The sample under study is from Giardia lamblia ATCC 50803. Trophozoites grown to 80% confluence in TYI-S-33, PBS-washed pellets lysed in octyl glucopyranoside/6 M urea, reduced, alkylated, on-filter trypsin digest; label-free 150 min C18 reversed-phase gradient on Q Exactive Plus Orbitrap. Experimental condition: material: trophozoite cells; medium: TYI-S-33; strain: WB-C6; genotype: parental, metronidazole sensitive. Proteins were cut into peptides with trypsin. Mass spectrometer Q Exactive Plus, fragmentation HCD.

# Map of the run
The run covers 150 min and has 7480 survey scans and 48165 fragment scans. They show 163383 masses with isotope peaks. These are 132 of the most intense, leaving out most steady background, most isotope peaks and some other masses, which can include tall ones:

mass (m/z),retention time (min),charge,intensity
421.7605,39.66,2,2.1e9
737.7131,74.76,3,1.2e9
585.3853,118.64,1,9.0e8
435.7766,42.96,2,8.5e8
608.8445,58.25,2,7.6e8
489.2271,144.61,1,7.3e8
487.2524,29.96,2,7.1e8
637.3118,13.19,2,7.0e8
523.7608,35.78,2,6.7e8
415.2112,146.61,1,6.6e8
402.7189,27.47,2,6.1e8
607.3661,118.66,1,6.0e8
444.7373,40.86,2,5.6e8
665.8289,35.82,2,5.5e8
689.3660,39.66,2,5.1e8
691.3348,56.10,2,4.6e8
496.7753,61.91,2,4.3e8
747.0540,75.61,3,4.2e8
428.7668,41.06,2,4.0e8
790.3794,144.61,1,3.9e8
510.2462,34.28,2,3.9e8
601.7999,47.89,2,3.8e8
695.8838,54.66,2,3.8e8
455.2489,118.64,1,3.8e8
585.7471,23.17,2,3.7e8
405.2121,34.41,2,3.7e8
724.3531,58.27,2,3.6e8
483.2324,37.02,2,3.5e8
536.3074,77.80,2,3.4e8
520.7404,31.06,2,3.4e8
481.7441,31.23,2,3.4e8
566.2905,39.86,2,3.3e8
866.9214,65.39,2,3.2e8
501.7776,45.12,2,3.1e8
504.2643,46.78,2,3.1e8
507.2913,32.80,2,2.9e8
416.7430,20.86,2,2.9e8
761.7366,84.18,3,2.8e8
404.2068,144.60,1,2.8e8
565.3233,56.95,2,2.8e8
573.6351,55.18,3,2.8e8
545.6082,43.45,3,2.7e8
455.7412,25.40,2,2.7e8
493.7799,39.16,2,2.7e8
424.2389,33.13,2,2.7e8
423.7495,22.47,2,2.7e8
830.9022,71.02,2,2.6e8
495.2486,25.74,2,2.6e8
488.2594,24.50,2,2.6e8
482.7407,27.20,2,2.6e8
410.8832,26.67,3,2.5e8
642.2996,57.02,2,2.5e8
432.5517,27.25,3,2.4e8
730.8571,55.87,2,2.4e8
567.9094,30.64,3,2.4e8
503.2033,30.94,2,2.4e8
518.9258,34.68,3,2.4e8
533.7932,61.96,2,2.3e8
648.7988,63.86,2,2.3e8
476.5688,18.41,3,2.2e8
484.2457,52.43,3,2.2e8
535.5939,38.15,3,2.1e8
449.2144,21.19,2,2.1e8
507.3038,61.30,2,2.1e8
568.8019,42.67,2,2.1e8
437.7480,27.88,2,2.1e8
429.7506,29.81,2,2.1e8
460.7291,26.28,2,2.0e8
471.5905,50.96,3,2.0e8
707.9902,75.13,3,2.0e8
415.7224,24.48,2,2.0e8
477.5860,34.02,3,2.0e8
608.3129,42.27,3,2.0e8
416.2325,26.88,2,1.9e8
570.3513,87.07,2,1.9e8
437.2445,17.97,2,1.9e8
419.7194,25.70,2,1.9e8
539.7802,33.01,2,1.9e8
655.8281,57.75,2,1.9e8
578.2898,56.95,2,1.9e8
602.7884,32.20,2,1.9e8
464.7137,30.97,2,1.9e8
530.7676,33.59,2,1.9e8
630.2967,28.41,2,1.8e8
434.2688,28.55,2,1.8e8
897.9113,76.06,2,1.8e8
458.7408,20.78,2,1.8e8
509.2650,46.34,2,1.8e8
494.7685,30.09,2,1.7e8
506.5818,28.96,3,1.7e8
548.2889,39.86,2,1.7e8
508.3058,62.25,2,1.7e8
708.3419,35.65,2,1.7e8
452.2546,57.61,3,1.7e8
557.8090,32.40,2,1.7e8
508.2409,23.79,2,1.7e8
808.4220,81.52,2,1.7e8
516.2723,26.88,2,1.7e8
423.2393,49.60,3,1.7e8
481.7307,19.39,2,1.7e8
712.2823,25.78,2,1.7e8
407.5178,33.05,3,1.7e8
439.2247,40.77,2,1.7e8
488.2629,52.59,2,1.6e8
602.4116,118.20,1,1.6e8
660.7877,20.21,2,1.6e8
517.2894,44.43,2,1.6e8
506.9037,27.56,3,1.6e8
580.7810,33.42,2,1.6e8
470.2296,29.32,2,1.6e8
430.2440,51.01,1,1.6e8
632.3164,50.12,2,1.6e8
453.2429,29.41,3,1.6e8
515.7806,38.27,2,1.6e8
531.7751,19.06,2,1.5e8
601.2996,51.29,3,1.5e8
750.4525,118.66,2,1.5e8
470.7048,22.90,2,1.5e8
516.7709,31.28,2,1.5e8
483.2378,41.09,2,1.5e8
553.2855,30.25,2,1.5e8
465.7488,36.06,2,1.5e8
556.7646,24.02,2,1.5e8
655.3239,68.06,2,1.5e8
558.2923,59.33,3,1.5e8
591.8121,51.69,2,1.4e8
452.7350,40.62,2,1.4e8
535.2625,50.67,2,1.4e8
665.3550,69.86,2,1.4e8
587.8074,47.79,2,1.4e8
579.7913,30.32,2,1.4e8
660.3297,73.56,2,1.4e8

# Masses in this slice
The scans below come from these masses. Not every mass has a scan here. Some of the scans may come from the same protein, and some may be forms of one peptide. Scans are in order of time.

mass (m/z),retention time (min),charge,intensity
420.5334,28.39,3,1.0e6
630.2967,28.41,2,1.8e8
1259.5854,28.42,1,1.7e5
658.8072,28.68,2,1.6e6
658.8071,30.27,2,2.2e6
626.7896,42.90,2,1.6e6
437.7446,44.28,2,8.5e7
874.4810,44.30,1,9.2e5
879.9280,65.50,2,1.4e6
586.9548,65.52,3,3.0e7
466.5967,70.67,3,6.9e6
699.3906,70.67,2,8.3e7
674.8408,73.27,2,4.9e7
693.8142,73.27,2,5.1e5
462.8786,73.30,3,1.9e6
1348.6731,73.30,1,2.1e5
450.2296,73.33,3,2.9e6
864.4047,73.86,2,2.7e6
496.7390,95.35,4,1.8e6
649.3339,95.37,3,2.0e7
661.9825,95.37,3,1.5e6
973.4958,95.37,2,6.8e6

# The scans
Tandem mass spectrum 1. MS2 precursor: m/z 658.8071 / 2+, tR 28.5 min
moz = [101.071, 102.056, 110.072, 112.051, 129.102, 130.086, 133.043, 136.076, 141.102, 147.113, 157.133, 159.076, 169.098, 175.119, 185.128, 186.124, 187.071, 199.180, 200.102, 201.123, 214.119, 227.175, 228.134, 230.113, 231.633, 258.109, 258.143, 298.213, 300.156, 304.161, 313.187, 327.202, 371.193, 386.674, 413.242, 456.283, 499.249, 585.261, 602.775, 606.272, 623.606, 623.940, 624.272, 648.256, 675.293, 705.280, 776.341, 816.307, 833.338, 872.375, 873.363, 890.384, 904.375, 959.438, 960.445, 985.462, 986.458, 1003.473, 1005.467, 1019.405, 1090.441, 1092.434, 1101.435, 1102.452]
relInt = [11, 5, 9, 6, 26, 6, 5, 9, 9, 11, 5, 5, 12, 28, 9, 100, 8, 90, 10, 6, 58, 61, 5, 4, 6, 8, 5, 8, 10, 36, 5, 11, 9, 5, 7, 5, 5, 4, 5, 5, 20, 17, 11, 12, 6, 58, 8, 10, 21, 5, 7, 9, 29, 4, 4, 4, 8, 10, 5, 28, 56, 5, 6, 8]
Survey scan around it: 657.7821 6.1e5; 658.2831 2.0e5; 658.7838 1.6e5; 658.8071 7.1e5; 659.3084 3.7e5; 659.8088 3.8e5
Peptide candidates:
* LLADAQGGDD(+57.02)ER 35%
* LLADAQGGD(+57.02)DER 35%
Too few site-determining ions to place the modification firmly.
Protein: Axoneme-associated protein GASP-180 (GL50803_0061565, A0A644EY22), if the peptide is right
Ion assignments for the first candidate: 101.07 Q immonium | 102.06 E immonium | 157.13 internal LA-28 | 159.08 internal AD-28 | 175.12 y1 | 185.13 internal LA | 187.07 internal AD | 199.18 a2 | 200.10 internal AQ | 227.18 b2 | 258.11 internal ADA | 298.21 b3 | 300.16 internal LAD | 304.16 y2 | 371.19 internal LADA | 413.24 b4 | 648.26 y5 | 705.28 y6 | 816.31 y7-17 | 833.34 y7 | 904.38 y8 | 1019.41 y9 | 1090.44 y10

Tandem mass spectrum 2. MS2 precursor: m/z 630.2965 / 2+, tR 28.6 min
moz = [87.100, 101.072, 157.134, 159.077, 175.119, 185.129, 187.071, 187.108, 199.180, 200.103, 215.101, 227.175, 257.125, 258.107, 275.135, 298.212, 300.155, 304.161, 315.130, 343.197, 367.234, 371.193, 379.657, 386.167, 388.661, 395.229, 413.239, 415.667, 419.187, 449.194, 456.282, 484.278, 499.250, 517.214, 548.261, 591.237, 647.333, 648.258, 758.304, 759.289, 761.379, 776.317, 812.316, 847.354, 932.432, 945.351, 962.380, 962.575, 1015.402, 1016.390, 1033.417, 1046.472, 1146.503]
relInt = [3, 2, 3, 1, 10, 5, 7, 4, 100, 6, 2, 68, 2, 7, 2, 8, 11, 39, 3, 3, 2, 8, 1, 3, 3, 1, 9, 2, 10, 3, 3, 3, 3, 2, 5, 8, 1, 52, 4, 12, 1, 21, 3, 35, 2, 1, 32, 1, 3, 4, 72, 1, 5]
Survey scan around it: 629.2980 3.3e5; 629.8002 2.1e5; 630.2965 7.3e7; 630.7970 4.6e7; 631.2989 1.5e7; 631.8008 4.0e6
Peptide candidates:
* LLADAQGGDDER 99%
Protein: Axoneme-associated protein GASP-180 (GL50803_0061565, A0A644EY22)
Ion assignments: 101.07 Q immonium | 157.13 internal LA-28 | 159.08 internal AD-28 | 175.12 y1 | 185.13 internal LA | 187.07 internal AD | 199.18 a2 | 200.10 internal AQ | 227.18 b2 | 257.13 internal AQG | 258.11 internal ADA | 298.21 b3 | 300.16 internal LAD | 304.16 y2 | 315.13 internal DAQ | 371.19 internal LADA | 379.66 y7-18(2+) | 386.17 internal ADAQ | 388.66 y7(2+) | 395.23 b4-18 | 413.24 b4 | 415.67 y8-17(2+) | 419.19 y3 | 456.28 a5 | 484.28 b5 | 517.21 y10(2+) | 591.24 y5 | 648.26 y6 | 758.30 y7-18 | 759.29 y7-17 | 776.32 y7 | 847.35 y8 | 945.35 y9-17 | 962.38 y9 | 1015.40 y10-18 | 1016.39 y10-17 | 1033.42 y10 | 1146.50 y11

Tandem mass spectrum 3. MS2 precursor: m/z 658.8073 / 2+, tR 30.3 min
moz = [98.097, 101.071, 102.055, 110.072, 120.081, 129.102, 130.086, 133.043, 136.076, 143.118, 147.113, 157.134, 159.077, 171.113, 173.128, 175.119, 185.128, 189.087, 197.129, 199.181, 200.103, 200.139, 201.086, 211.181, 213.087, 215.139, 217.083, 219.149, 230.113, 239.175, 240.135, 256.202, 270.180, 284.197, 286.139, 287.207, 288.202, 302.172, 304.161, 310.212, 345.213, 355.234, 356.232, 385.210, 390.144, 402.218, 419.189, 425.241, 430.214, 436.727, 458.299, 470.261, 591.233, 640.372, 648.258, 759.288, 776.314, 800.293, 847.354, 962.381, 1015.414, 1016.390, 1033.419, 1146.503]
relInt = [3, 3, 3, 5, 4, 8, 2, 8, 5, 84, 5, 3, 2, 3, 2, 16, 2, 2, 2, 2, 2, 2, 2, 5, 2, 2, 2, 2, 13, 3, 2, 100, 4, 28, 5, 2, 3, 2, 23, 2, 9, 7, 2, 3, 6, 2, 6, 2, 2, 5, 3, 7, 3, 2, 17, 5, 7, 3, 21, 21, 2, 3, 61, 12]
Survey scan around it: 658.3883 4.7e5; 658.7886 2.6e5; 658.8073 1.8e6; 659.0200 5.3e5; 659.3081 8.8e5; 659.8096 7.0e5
Compared with scan 2, this peptide measures about 57.02 Da heavier. Recurring here: that scan's y3, y5, y6, y7, y8, y9, y10 and y11. Shifted by that mass: that scan's b2 to 284.20, b3 to 355.23, b4 to 470.26.
Peptide candidates:
* (+57.02)-LLADAQGGDDER 80%
Protein: Axoneme-associated protein GASP-180 (GL50803_0061565, A0A644EY22), if the peptide is right
Ion assignments: 101.07 Q immonium | 102.06 E immonium | 143.12 a1 | 157.13 internal LA-28 | 171.11 b1 | 175.12 y1 | 185.13 internal LA | 200.10 internal AQ | 256.20 a2 | 284.20 b2 | 304.16 y2 | 355.23 b3 | 419.19 y3 | 470.26 b4 | 591.23 y5 | 648.26 y6 | 759.29 y7-17 | 776.31 y7 | 847.35 y8 | 962.38 y9 | 1015.41 y10-18 | 1016.39 y10-17 | 1033.42 y10 | 1146.50 y11

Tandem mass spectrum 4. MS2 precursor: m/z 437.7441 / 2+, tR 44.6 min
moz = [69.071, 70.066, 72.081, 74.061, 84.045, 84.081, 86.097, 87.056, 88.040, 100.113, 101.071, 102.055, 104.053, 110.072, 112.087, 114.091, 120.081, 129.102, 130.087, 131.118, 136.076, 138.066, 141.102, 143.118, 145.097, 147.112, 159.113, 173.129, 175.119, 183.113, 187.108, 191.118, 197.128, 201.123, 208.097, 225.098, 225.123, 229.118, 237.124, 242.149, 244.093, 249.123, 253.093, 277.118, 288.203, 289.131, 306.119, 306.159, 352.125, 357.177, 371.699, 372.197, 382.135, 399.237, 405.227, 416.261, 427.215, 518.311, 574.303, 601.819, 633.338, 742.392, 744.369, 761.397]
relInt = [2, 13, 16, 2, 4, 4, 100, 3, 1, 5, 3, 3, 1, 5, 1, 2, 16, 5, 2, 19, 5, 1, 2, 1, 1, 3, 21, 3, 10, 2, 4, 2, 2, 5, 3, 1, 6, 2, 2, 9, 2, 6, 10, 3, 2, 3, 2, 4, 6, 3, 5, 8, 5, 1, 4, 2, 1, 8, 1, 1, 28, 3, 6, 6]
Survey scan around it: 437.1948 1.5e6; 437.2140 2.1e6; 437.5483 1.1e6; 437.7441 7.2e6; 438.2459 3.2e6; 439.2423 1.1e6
Peptide candidates:
* LQDLVMR 99%
Protein: Axoneme-associated protein GASP-180 (GL50803_0061565, A0A644EY22)
Ion assignments: 72.08 V immonium | 84.05 Q-17 immonium | 86.10 L/I immonium | 88.04 D immonium | 101.07 Q immonium | 104.05 M immonium | 112.09 R-17 immonium | 175.12 y1 | 201.12 internal DL-28 | 225.12 b2-17 | 229.12 internal DL | 242.15 b2 | 244.09 internal QD | 289.13 y2-17 | 306.16 y2 | 357.18 b3 | 372.20 y6-18(2+) | 405.23 y3 | 518.31 y4 | 633.34 y5 | 744.37 y6-17 | 761.40 y6

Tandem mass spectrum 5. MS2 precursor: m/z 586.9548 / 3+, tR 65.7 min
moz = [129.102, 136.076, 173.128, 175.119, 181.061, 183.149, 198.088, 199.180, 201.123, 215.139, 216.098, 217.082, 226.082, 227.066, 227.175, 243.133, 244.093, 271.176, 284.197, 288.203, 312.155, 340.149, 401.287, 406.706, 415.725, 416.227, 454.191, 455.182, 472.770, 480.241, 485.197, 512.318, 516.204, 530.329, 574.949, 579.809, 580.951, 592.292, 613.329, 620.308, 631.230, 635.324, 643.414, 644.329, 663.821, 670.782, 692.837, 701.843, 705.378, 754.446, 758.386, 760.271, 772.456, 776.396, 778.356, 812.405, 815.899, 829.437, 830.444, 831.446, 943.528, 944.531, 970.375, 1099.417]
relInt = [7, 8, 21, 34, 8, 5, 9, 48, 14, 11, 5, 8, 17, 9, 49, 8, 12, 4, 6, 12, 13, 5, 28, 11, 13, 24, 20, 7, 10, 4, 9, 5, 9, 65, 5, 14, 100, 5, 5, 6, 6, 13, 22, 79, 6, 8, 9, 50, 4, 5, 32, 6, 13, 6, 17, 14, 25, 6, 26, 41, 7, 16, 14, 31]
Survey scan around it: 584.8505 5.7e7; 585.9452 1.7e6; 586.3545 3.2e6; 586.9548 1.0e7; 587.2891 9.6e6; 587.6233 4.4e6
Peptide candidates:
* QDIDERDDEIELLR 99%
Protein: Axoneme-associated protein GASP-180 (GL50803_0061565, A0A644EY22)
Ion assignments: 175.12 y1 | 199.18 internal LL-28 | 215.14 internal EI-28 | 216.10 a2 | 226.08 b2-18 | 227.07 b2-17 | 227.18 internal LL | 243.13 internal EI | 244.09 b2 | 271.18 y2-17 | 288.20 y2 | 340.15 b3-17 | 401.29 y3 | 454.19 b4-18 | 485.20 b8-18(2+) | 512.32 y4-18 | 516.20 internal DERD | 530.33 y4 | 579.81 y9(2+) | 580.95 precursor-18(3+) | 635.32 y10-18(2+) | 643.41 y5 | 644.33 y10(2+) | 670.78 b11-18(2+) | 692.84 y11-18(2+) | 701.84 y11(2+) | 754.45 y6-18 | 758.39 y12(2+) | 772.46 y6 | 815.90 y13(2+) | 970.38 b8-17 | 1099.42 b9-17

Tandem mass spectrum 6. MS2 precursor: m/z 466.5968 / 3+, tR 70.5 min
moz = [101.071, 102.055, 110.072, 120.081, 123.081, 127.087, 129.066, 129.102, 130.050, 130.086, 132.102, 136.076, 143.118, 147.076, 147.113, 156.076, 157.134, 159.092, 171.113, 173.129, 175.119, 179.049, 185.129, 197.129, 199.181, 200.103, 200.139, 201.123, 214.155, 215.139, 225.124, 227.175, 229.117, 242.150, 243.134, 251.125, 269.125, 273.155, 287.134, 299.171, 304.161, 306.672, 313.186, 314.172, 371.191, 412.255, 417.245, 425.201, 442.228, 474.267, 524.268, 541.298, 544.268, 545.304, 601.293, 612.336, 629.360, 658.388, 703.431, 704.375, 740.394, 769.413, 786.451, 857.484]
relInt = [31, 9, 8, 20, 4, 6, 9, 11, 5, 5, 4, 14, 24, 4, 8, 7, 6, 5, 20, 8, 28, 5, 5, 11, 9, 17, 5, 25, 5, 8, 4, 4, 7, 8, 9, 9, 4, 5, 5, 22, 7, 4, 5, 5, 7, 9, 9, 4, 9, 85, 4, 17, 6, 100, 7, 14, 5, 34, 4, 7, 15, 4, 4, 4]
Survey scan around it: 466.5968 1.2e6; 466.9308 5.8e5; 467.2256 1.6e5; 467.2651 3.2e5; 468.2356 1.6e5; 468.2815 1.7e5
Peptide candidates:
* VAQLEAQIAGLER 99%
Protein: Axoneme-associated protein GASP-180 (GL50803_0061565, A0A644EY22)
Ion assignments: 101.07 Q immonium | 102.06 E immonium | 129.07 internal AG | 143.12 a2 | 157.13 internal IA-28 | 171.11 b2 | 175.12 y1 | 185.13 internal IA | 200.10 internal AQ | 214.16 internal QL-28 | 215.14 internal LE-28 | 225.12 internal LE-18 | 242.15 internal QL | 243.13 internal LE | 273.16 y5(2+) | 287.13 y2-17 | 299.17 b3 | 304.16 y2 | 313.19 internal AQL | 314.17 internal LEA | 371.19 internal QLE | 412.26 b4 | 417.25 y3 | 442.23 internal AQLE | 474.27 y4 | 524.27 b5-17 | 541.30 b5 | 545.30 y5 | 612.34 b6 | 658.39 y6 | 740.39 b7 | 769.41 y7-17 | 786.45 y7 | 857.48 y8

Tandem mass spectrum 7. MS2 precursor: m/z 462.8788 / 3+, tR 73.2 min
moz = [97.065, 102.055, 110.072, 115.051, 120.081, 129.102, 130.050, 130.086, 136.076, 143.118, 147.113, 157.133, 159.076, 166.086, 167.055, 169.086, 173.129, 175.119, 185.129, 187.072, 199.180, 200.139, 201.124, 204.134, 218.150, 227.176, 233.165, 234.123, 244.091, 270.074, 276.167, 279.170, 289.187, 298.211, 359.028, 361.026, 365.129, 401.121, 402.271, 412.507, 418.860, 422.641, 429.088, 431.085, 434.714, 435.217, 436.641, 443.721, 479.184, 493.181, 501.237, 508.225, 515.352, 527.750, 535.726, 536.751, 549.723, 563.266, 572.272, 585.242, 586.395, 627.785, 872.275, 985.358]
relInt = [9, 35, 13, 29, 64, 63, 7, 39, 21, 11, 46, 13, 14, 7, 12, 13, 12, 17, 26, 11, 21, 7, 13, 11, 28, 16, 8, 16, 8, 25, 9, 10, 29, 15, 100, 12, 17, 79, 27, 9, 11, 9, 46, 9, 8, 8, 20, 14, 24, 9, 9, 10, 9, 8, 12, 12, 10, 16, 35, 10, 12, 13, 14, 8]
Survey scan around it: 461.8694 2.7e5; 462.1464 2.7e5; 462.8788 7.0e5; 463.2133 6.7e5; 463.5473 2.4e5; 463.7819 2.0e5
Peptide candidates:
* GGEAADFDAIIAAK with a calcium ion in place of two protons (+37.947 Da) (unlocalised) 90%
Protein: Axoneme-associated protein GASP-180 (GL50803_0061565, A0A644EY22)
Ion assignments: 102.06 E immonium | 115.05 b2 | 120.08 F immonium | 129.10 y1-18 | 130.09 y1-17 | 147.11 y1 | 200.14 y2-18 | 201.12 y2-17 | 218.15 y2 | 244.09 b3 | 289.19 y3 | 298.21 internal AII | 402.27 y4 | 501.24 y9(2+) | 515.35 y5 | 527.75 y10-18(2+) | 536.75 y10(2+) | 563.27 y11-18(2+) | 572.27 y11(2+) | 586.40 y6 | 627.79 y12-18(2+) | 872.28 b9 | 985.36 b10

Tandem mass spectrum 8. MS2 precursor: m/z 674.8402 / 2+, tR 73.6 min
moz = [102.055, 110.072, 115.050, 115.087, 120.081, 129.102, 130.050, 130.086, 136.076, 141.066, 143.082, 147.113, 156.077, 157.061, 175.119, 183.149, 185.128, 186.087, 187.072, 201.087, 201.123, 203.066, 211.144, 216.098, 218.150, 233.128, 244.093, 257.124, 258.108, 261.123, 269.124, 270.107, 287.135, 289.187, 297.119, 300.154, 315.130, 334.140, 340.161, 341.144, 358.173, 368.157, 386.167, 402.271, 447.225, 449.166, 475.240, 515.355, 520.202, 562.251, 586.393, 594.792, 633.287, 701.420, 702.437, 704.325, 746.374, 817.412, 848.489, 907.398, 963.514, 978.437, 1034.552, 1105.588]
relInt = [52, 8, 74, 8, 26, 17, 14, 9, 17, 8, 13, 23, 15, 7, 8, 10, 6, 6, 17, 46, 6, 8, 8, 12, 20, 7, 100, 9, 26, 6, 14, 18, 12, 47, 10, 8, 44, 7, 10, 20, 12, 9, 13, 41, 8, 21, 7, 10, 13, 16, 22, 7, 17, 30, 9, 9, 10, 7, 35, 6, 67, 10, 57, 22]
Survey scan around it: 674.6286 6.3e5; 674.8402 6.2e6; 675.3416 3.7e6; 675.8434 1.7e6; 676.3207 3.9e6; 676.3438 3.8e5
Against scan 7, this peptide measures about 37.95 Da lighter. Recurring here: scan 7's b2, b3, y1, y2, y3, y4, y5 and y6.
Peptide candidates:
* GGEAADFDAIIAAK 99%
Protein: Axoneme-associated protein GASP-180 (GL50803_0061565, A0A644EY22)
Ion assignments: 102.06 E immonium | 115.05 b2 | 115.09 internal AA-28 | 120.08 F immonium | 129.10 y1-18 | 130.09 y1-17 | 143.08 internal AA | 147.11 y1 | 185.13 internal AI | 187.07 internal GE | 201.09 internal EA | 201.12 y2-17 | 216.10 a3 | 218.15 y2 | 244.09 b3 | 258.11 internal GEA | 287.14 a4 | 289.19 y3 | 297.12 b4-18 | 300.15 internal DAI | 315.13 b4 | 334.14 internal ADF | 358.17 a5 | 368.16 b5-18 | 386.17 b5 | 402.27 y4 | 447.23 internal FDAI | 449.17 internal ADFD | 515.36 y5 | 586.39 y6 | 701.42 y7 | 848.49 y8 | 963.51 y9 | 1034.55 y10 | 1105.59 y11

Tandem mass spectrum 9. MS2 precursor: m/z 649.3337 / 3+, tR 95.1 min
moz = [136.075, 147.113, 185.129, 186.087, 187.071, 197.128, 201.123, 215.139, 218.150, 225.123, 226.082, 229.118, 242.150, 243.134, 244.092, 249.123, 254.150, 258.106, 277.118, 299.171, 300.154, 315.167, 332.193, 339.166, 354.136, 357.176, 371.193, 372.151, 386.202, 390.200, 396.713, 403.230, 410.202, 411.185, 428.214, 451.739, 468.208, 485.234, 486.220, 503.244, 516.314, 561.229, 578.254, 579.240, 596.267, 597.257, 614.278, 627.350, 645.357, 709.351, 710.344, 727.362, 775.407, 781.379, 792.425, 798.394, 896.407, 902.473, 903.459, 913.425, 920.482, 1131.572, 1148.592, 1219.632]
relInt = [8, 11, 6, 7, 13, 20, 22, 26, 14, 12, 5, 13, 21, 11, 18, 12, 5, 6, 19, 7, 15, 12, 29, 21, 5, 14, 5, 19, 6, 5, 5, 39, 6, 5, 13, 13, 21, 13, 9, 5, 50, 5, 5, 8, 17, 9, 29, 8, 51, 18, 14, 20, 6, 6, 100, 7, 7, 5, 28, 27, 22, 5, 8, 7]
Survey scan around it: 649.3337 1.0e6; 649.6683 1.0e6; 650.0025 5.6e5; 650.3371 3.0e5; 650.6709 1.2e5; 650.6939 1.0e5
Peptide candidates:
* ELNEQIADLQFELANAK 99%
Protein: Axoneme-associated protein GASP-180 (GL50803_0061565, A0A644EY22)
Ion assignments: 147.11 y1 | 185.13 internal IA | 186.09 internal AN | 187.07 internal AD | 201.12 y2-17 | 215.14 a2 | 218.15 y2 | 225.12 b2-18 | 226.08 internal NE-18 | 229.12 internal DL | 242.15 internal QI | 243.13 b2 | 244.09 internal NE | 249.12 internal FE-28 | 258.11 internal EQ | 277.12 internal FE | 299.17 internal LAN | 300.15 internal IAD | 315.17 y3-17 | 332.19 y3 | 339.17 b3-18 | 357.18 b3 | 371.19 internal EQI | 372.15 internal NEQ | 386.20 y4-17 | 390.20 internal FEL | 396.71 y7(2+) | 403.23 y4 | 428.21 internal QIAD | 451.74 y8-18(2+) | 468.21 b4-18 | 485.23 internal LNEQ | 486.22 b4 | 516.31 y5 | 596.27 b5-18 | 597.26 b5-17 | 614.28 b5 | 627.35 y6-18 | 645.36 y6 | 709.35 b6-18 | 727.36 b6 | 781.38 b7-17 | 792.43 y7 | 798.39 b7 | 896.41 b8-17 | 902.47 y8-18 | 903.46 y8-17 | 913.43 b8 | 920.48 y8 | 1131.57 y10-17 | 1148.59 y10 | 1219.63 y11

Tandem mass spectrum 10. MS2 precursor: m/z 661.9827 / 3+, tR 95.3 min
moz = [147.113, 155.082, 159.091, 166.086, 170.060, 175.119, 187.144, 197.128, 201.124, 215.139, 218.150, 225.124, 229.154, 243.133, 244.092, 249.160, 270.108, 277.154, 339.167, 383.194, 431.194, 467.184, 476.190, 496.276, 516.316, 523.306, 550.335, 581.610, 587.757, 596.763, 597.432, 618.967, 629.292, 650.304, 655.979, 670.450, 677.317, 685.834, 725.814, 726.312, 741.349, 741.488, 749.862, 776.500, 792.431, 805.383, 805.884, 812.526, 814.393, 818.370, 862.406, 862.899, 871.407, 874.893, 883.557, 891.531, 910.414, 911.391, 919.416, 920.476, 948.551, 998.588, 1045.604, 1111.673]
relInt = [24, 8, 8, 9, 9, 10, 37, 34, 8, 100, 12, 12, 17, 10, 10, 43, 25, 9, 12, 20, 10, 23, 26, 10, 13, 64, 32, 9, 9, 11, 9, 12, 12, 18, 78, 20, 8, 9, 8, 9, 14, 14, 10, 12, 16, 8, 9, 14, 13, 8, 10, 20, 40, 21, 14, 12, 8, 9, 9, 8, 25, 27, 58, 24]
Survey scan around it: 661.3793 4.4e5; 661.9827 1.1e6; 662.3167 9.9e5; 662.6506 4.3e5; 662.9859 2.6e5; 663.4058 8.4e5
Relative to scan 9, this peptide measures about 37.95 Da heavier. Recurring here: that scan's b2, y1, y2, y5, y7 and y8.
Peptide candidates:
* ELNEQIADLQFELANAK with a calcium ion in place of two protons (+37.947 Da); the site is not settled 90%
Protein: Axoneme-associated protein GASP-180 (GL50803_0061565, A0A644EY22)
Ion assignments: 147.11 y1 | 201.12 y2-17 | 215.14 a2 | 218.15 y2 | 225.12 b2-18 | 243.13 b2 | 339.17 b3-18 | 516.32 y5 | 618.97 y16(3+) | 629.29 y11(2+) | 655.98 precursor-18(3+) | 677.32 y12-17(2+) | 685.83 y12(2+) | 741.35 y13-17(2+) | 749.86 y13(2+) | 792.43 y7 | 805.38 y14-18(2+) | 805.88 y14-17(2+) | 814.39 y14(2+) | 862.41 y15-18(2+) | 862.90 y15-17(2+) | 871.41 y15(2+) | 920.48 y8

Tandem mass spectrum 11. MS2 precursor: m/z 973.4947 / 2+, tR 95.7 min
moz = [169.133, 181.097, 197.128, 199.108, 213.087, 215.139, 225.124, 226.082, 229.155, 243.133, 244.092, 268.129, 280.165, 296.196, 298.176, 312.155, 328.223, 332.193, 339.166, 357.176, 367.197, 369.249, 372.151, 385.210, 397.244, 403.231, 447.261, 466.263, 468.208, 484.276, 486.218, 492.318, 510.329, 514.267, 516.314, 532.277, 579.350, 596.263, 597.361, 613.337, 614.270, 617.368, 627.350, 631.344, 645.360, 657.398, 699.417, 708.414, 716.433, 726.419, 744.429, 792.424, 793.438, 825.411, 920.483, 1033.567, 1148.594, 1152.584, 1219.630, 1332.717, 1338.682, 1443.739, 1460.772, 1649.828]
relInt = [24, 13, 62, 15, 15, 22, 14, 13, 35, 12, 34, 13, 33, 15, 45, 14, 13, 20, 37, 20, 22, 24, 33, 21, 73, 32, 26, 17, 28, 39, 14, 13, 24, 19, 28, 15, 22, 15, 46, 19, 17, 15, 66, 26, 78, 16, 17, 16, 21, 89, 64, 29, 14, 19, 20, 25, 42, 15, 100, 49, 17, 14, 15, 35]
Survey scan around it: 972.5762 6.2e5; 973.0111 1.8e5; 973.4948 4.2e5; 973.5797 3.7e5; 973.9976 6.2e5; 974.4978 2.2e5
Same neutral mass as scan 9, at another charge. The peaks in common include that scan's y3, y4, y5, y6, y7, y8, y10 and y11.
Peptide candidates:
* ELNEQIADLQFELANAK 99%
Protein: Axoneme-associated protein GASP-180 (GL50803_0061565, A0A644EY22)
Ion assignments: 215.14 a2 | 225.12 b2-18 | 243.13 b2 | 332.19 y3 | 339.17 b3-18 | 357.18 b3 | 372.15 internal NEQ | 403.23 y4 | 468.21 b4-18 | 486.22 b4 | 516.31 y5 | 596.26 b5-18 | 627.35 y6-18 | 645.36 y6 | 792.42 y7 | 920.48 y8 | 1033.57 y9 | 1148.59 y10 | 1219.63 y11 | 1332.72 y12 | 1443.74 y13-17 | 1460.77 y13

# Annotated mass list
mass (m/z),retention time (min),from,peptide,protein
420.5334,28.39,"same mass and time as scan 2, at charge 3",LLADAQGGDDER,Axoneme-associated protein GASP-180 (A0A644EY22)
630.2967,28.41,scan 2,LLADAQGGDDER,Axoneme-associated protein GASP-180 (A0A644EY22)
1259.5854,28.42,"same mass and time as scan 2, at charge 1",LLADAQGGDDER,Axoneme-associated protein GASP-180 (A0A644EY22)
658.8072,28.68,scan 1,LLADAQGGDD(+57.02)ER (only a guess),"Axoneme-associated protein GASP-180 (A0A644EY22), if the peptide is right"
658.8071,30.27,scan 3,(+57.02)-LLADAQGGDDER (uncertain),"Axoneme-associated protein GASP-180 (A0A644EY22), if the peptide is right"
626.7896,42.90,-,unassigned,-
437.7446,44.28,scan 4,LQDLVMR,Axoneme-associated protein GASP-180 (A0A644EY22)
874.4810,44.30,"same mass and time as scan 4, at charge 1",LQDLVMR,Axoneme-associated protein GASP-180 (A0A644EY22)
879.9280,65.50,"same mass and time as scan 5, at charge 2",QDIDERDDEIELLR,Axoneme-associated protein GASP-180 (A0A644EY22)
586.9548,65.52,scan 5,QDIDERDDEIELLR,Axoneme-associated protein GASP-180 (A0A644EY22)
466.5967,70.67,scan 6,VAQLEAQIAGLER,Axoneme-associated protein GASP-180 (A0A644EY22)
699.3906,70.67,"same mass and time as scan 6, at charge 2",VAQLEAQIAGLER,Axoneme-associated protein GASP-180 (A0A644EY22)
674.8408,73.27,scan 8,GGEAADFDAIIAAK,Axoneme-associated protein GASP-180 (A0A644EY22)
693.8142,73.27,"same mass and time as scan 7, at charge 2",GGEAADFDAIIAAK + a calcium ion in place of two protons (+37.947 Da) (site open),Axoneme-associated protein GASP-180 (A0A644EY22)
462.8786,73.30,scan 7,"GGEAADFDAIIAAK, carrying a calcium ion in place of two protons (+37.947 Da) at an undetermined site",Axoneme-associated protein GASP-180 (A0A644EY22)
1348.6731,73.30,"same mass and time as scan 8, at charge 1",GGEAADFDAIIAAK,Axoneme-associated protein GASP-180 (A0A644EY22)
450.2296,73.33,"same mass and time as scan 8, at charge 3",GGEAADFDAIIAAK,Axoneme-associated protein GASP-180 (A0A644EY22)
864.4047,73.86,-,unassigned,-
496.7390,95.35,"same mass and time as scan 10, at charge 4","ELNEQIADLQFELANAK, carrying a calcium ion in place of two protons (+37.947 Da) at an undetermined site",Axoneme-associated protein GASP-180 (A0A644EY22)
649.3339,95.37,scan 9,ELNEQIADLQFELANAK,Axoneme-associated protein GASP-180 (A0A644EY22)
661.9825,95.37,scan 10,ELNEQIADLQFELANAK with a calcium ion in place of two protons (+37.947 Da) (unlocalised),Axoneme-associated protein GASP-180 (A0A644EY22)
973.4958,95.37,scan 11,ELNEQIADLQFELANAK,Axoneme-associated protein GASP-180 (A0A644EY22)

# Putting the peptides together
- Scans 2, 4, 5, 6, 7, 8, 9, 10 and 11: 6 peptides of Axoneme-associated protein GASP-180 (GL50803_0061565, A0A644EY22). These scans cover residues 471-484, 491-497, 512-536 and 539-569 of its 1627 residues. Scans 1 and 3 may belong here too.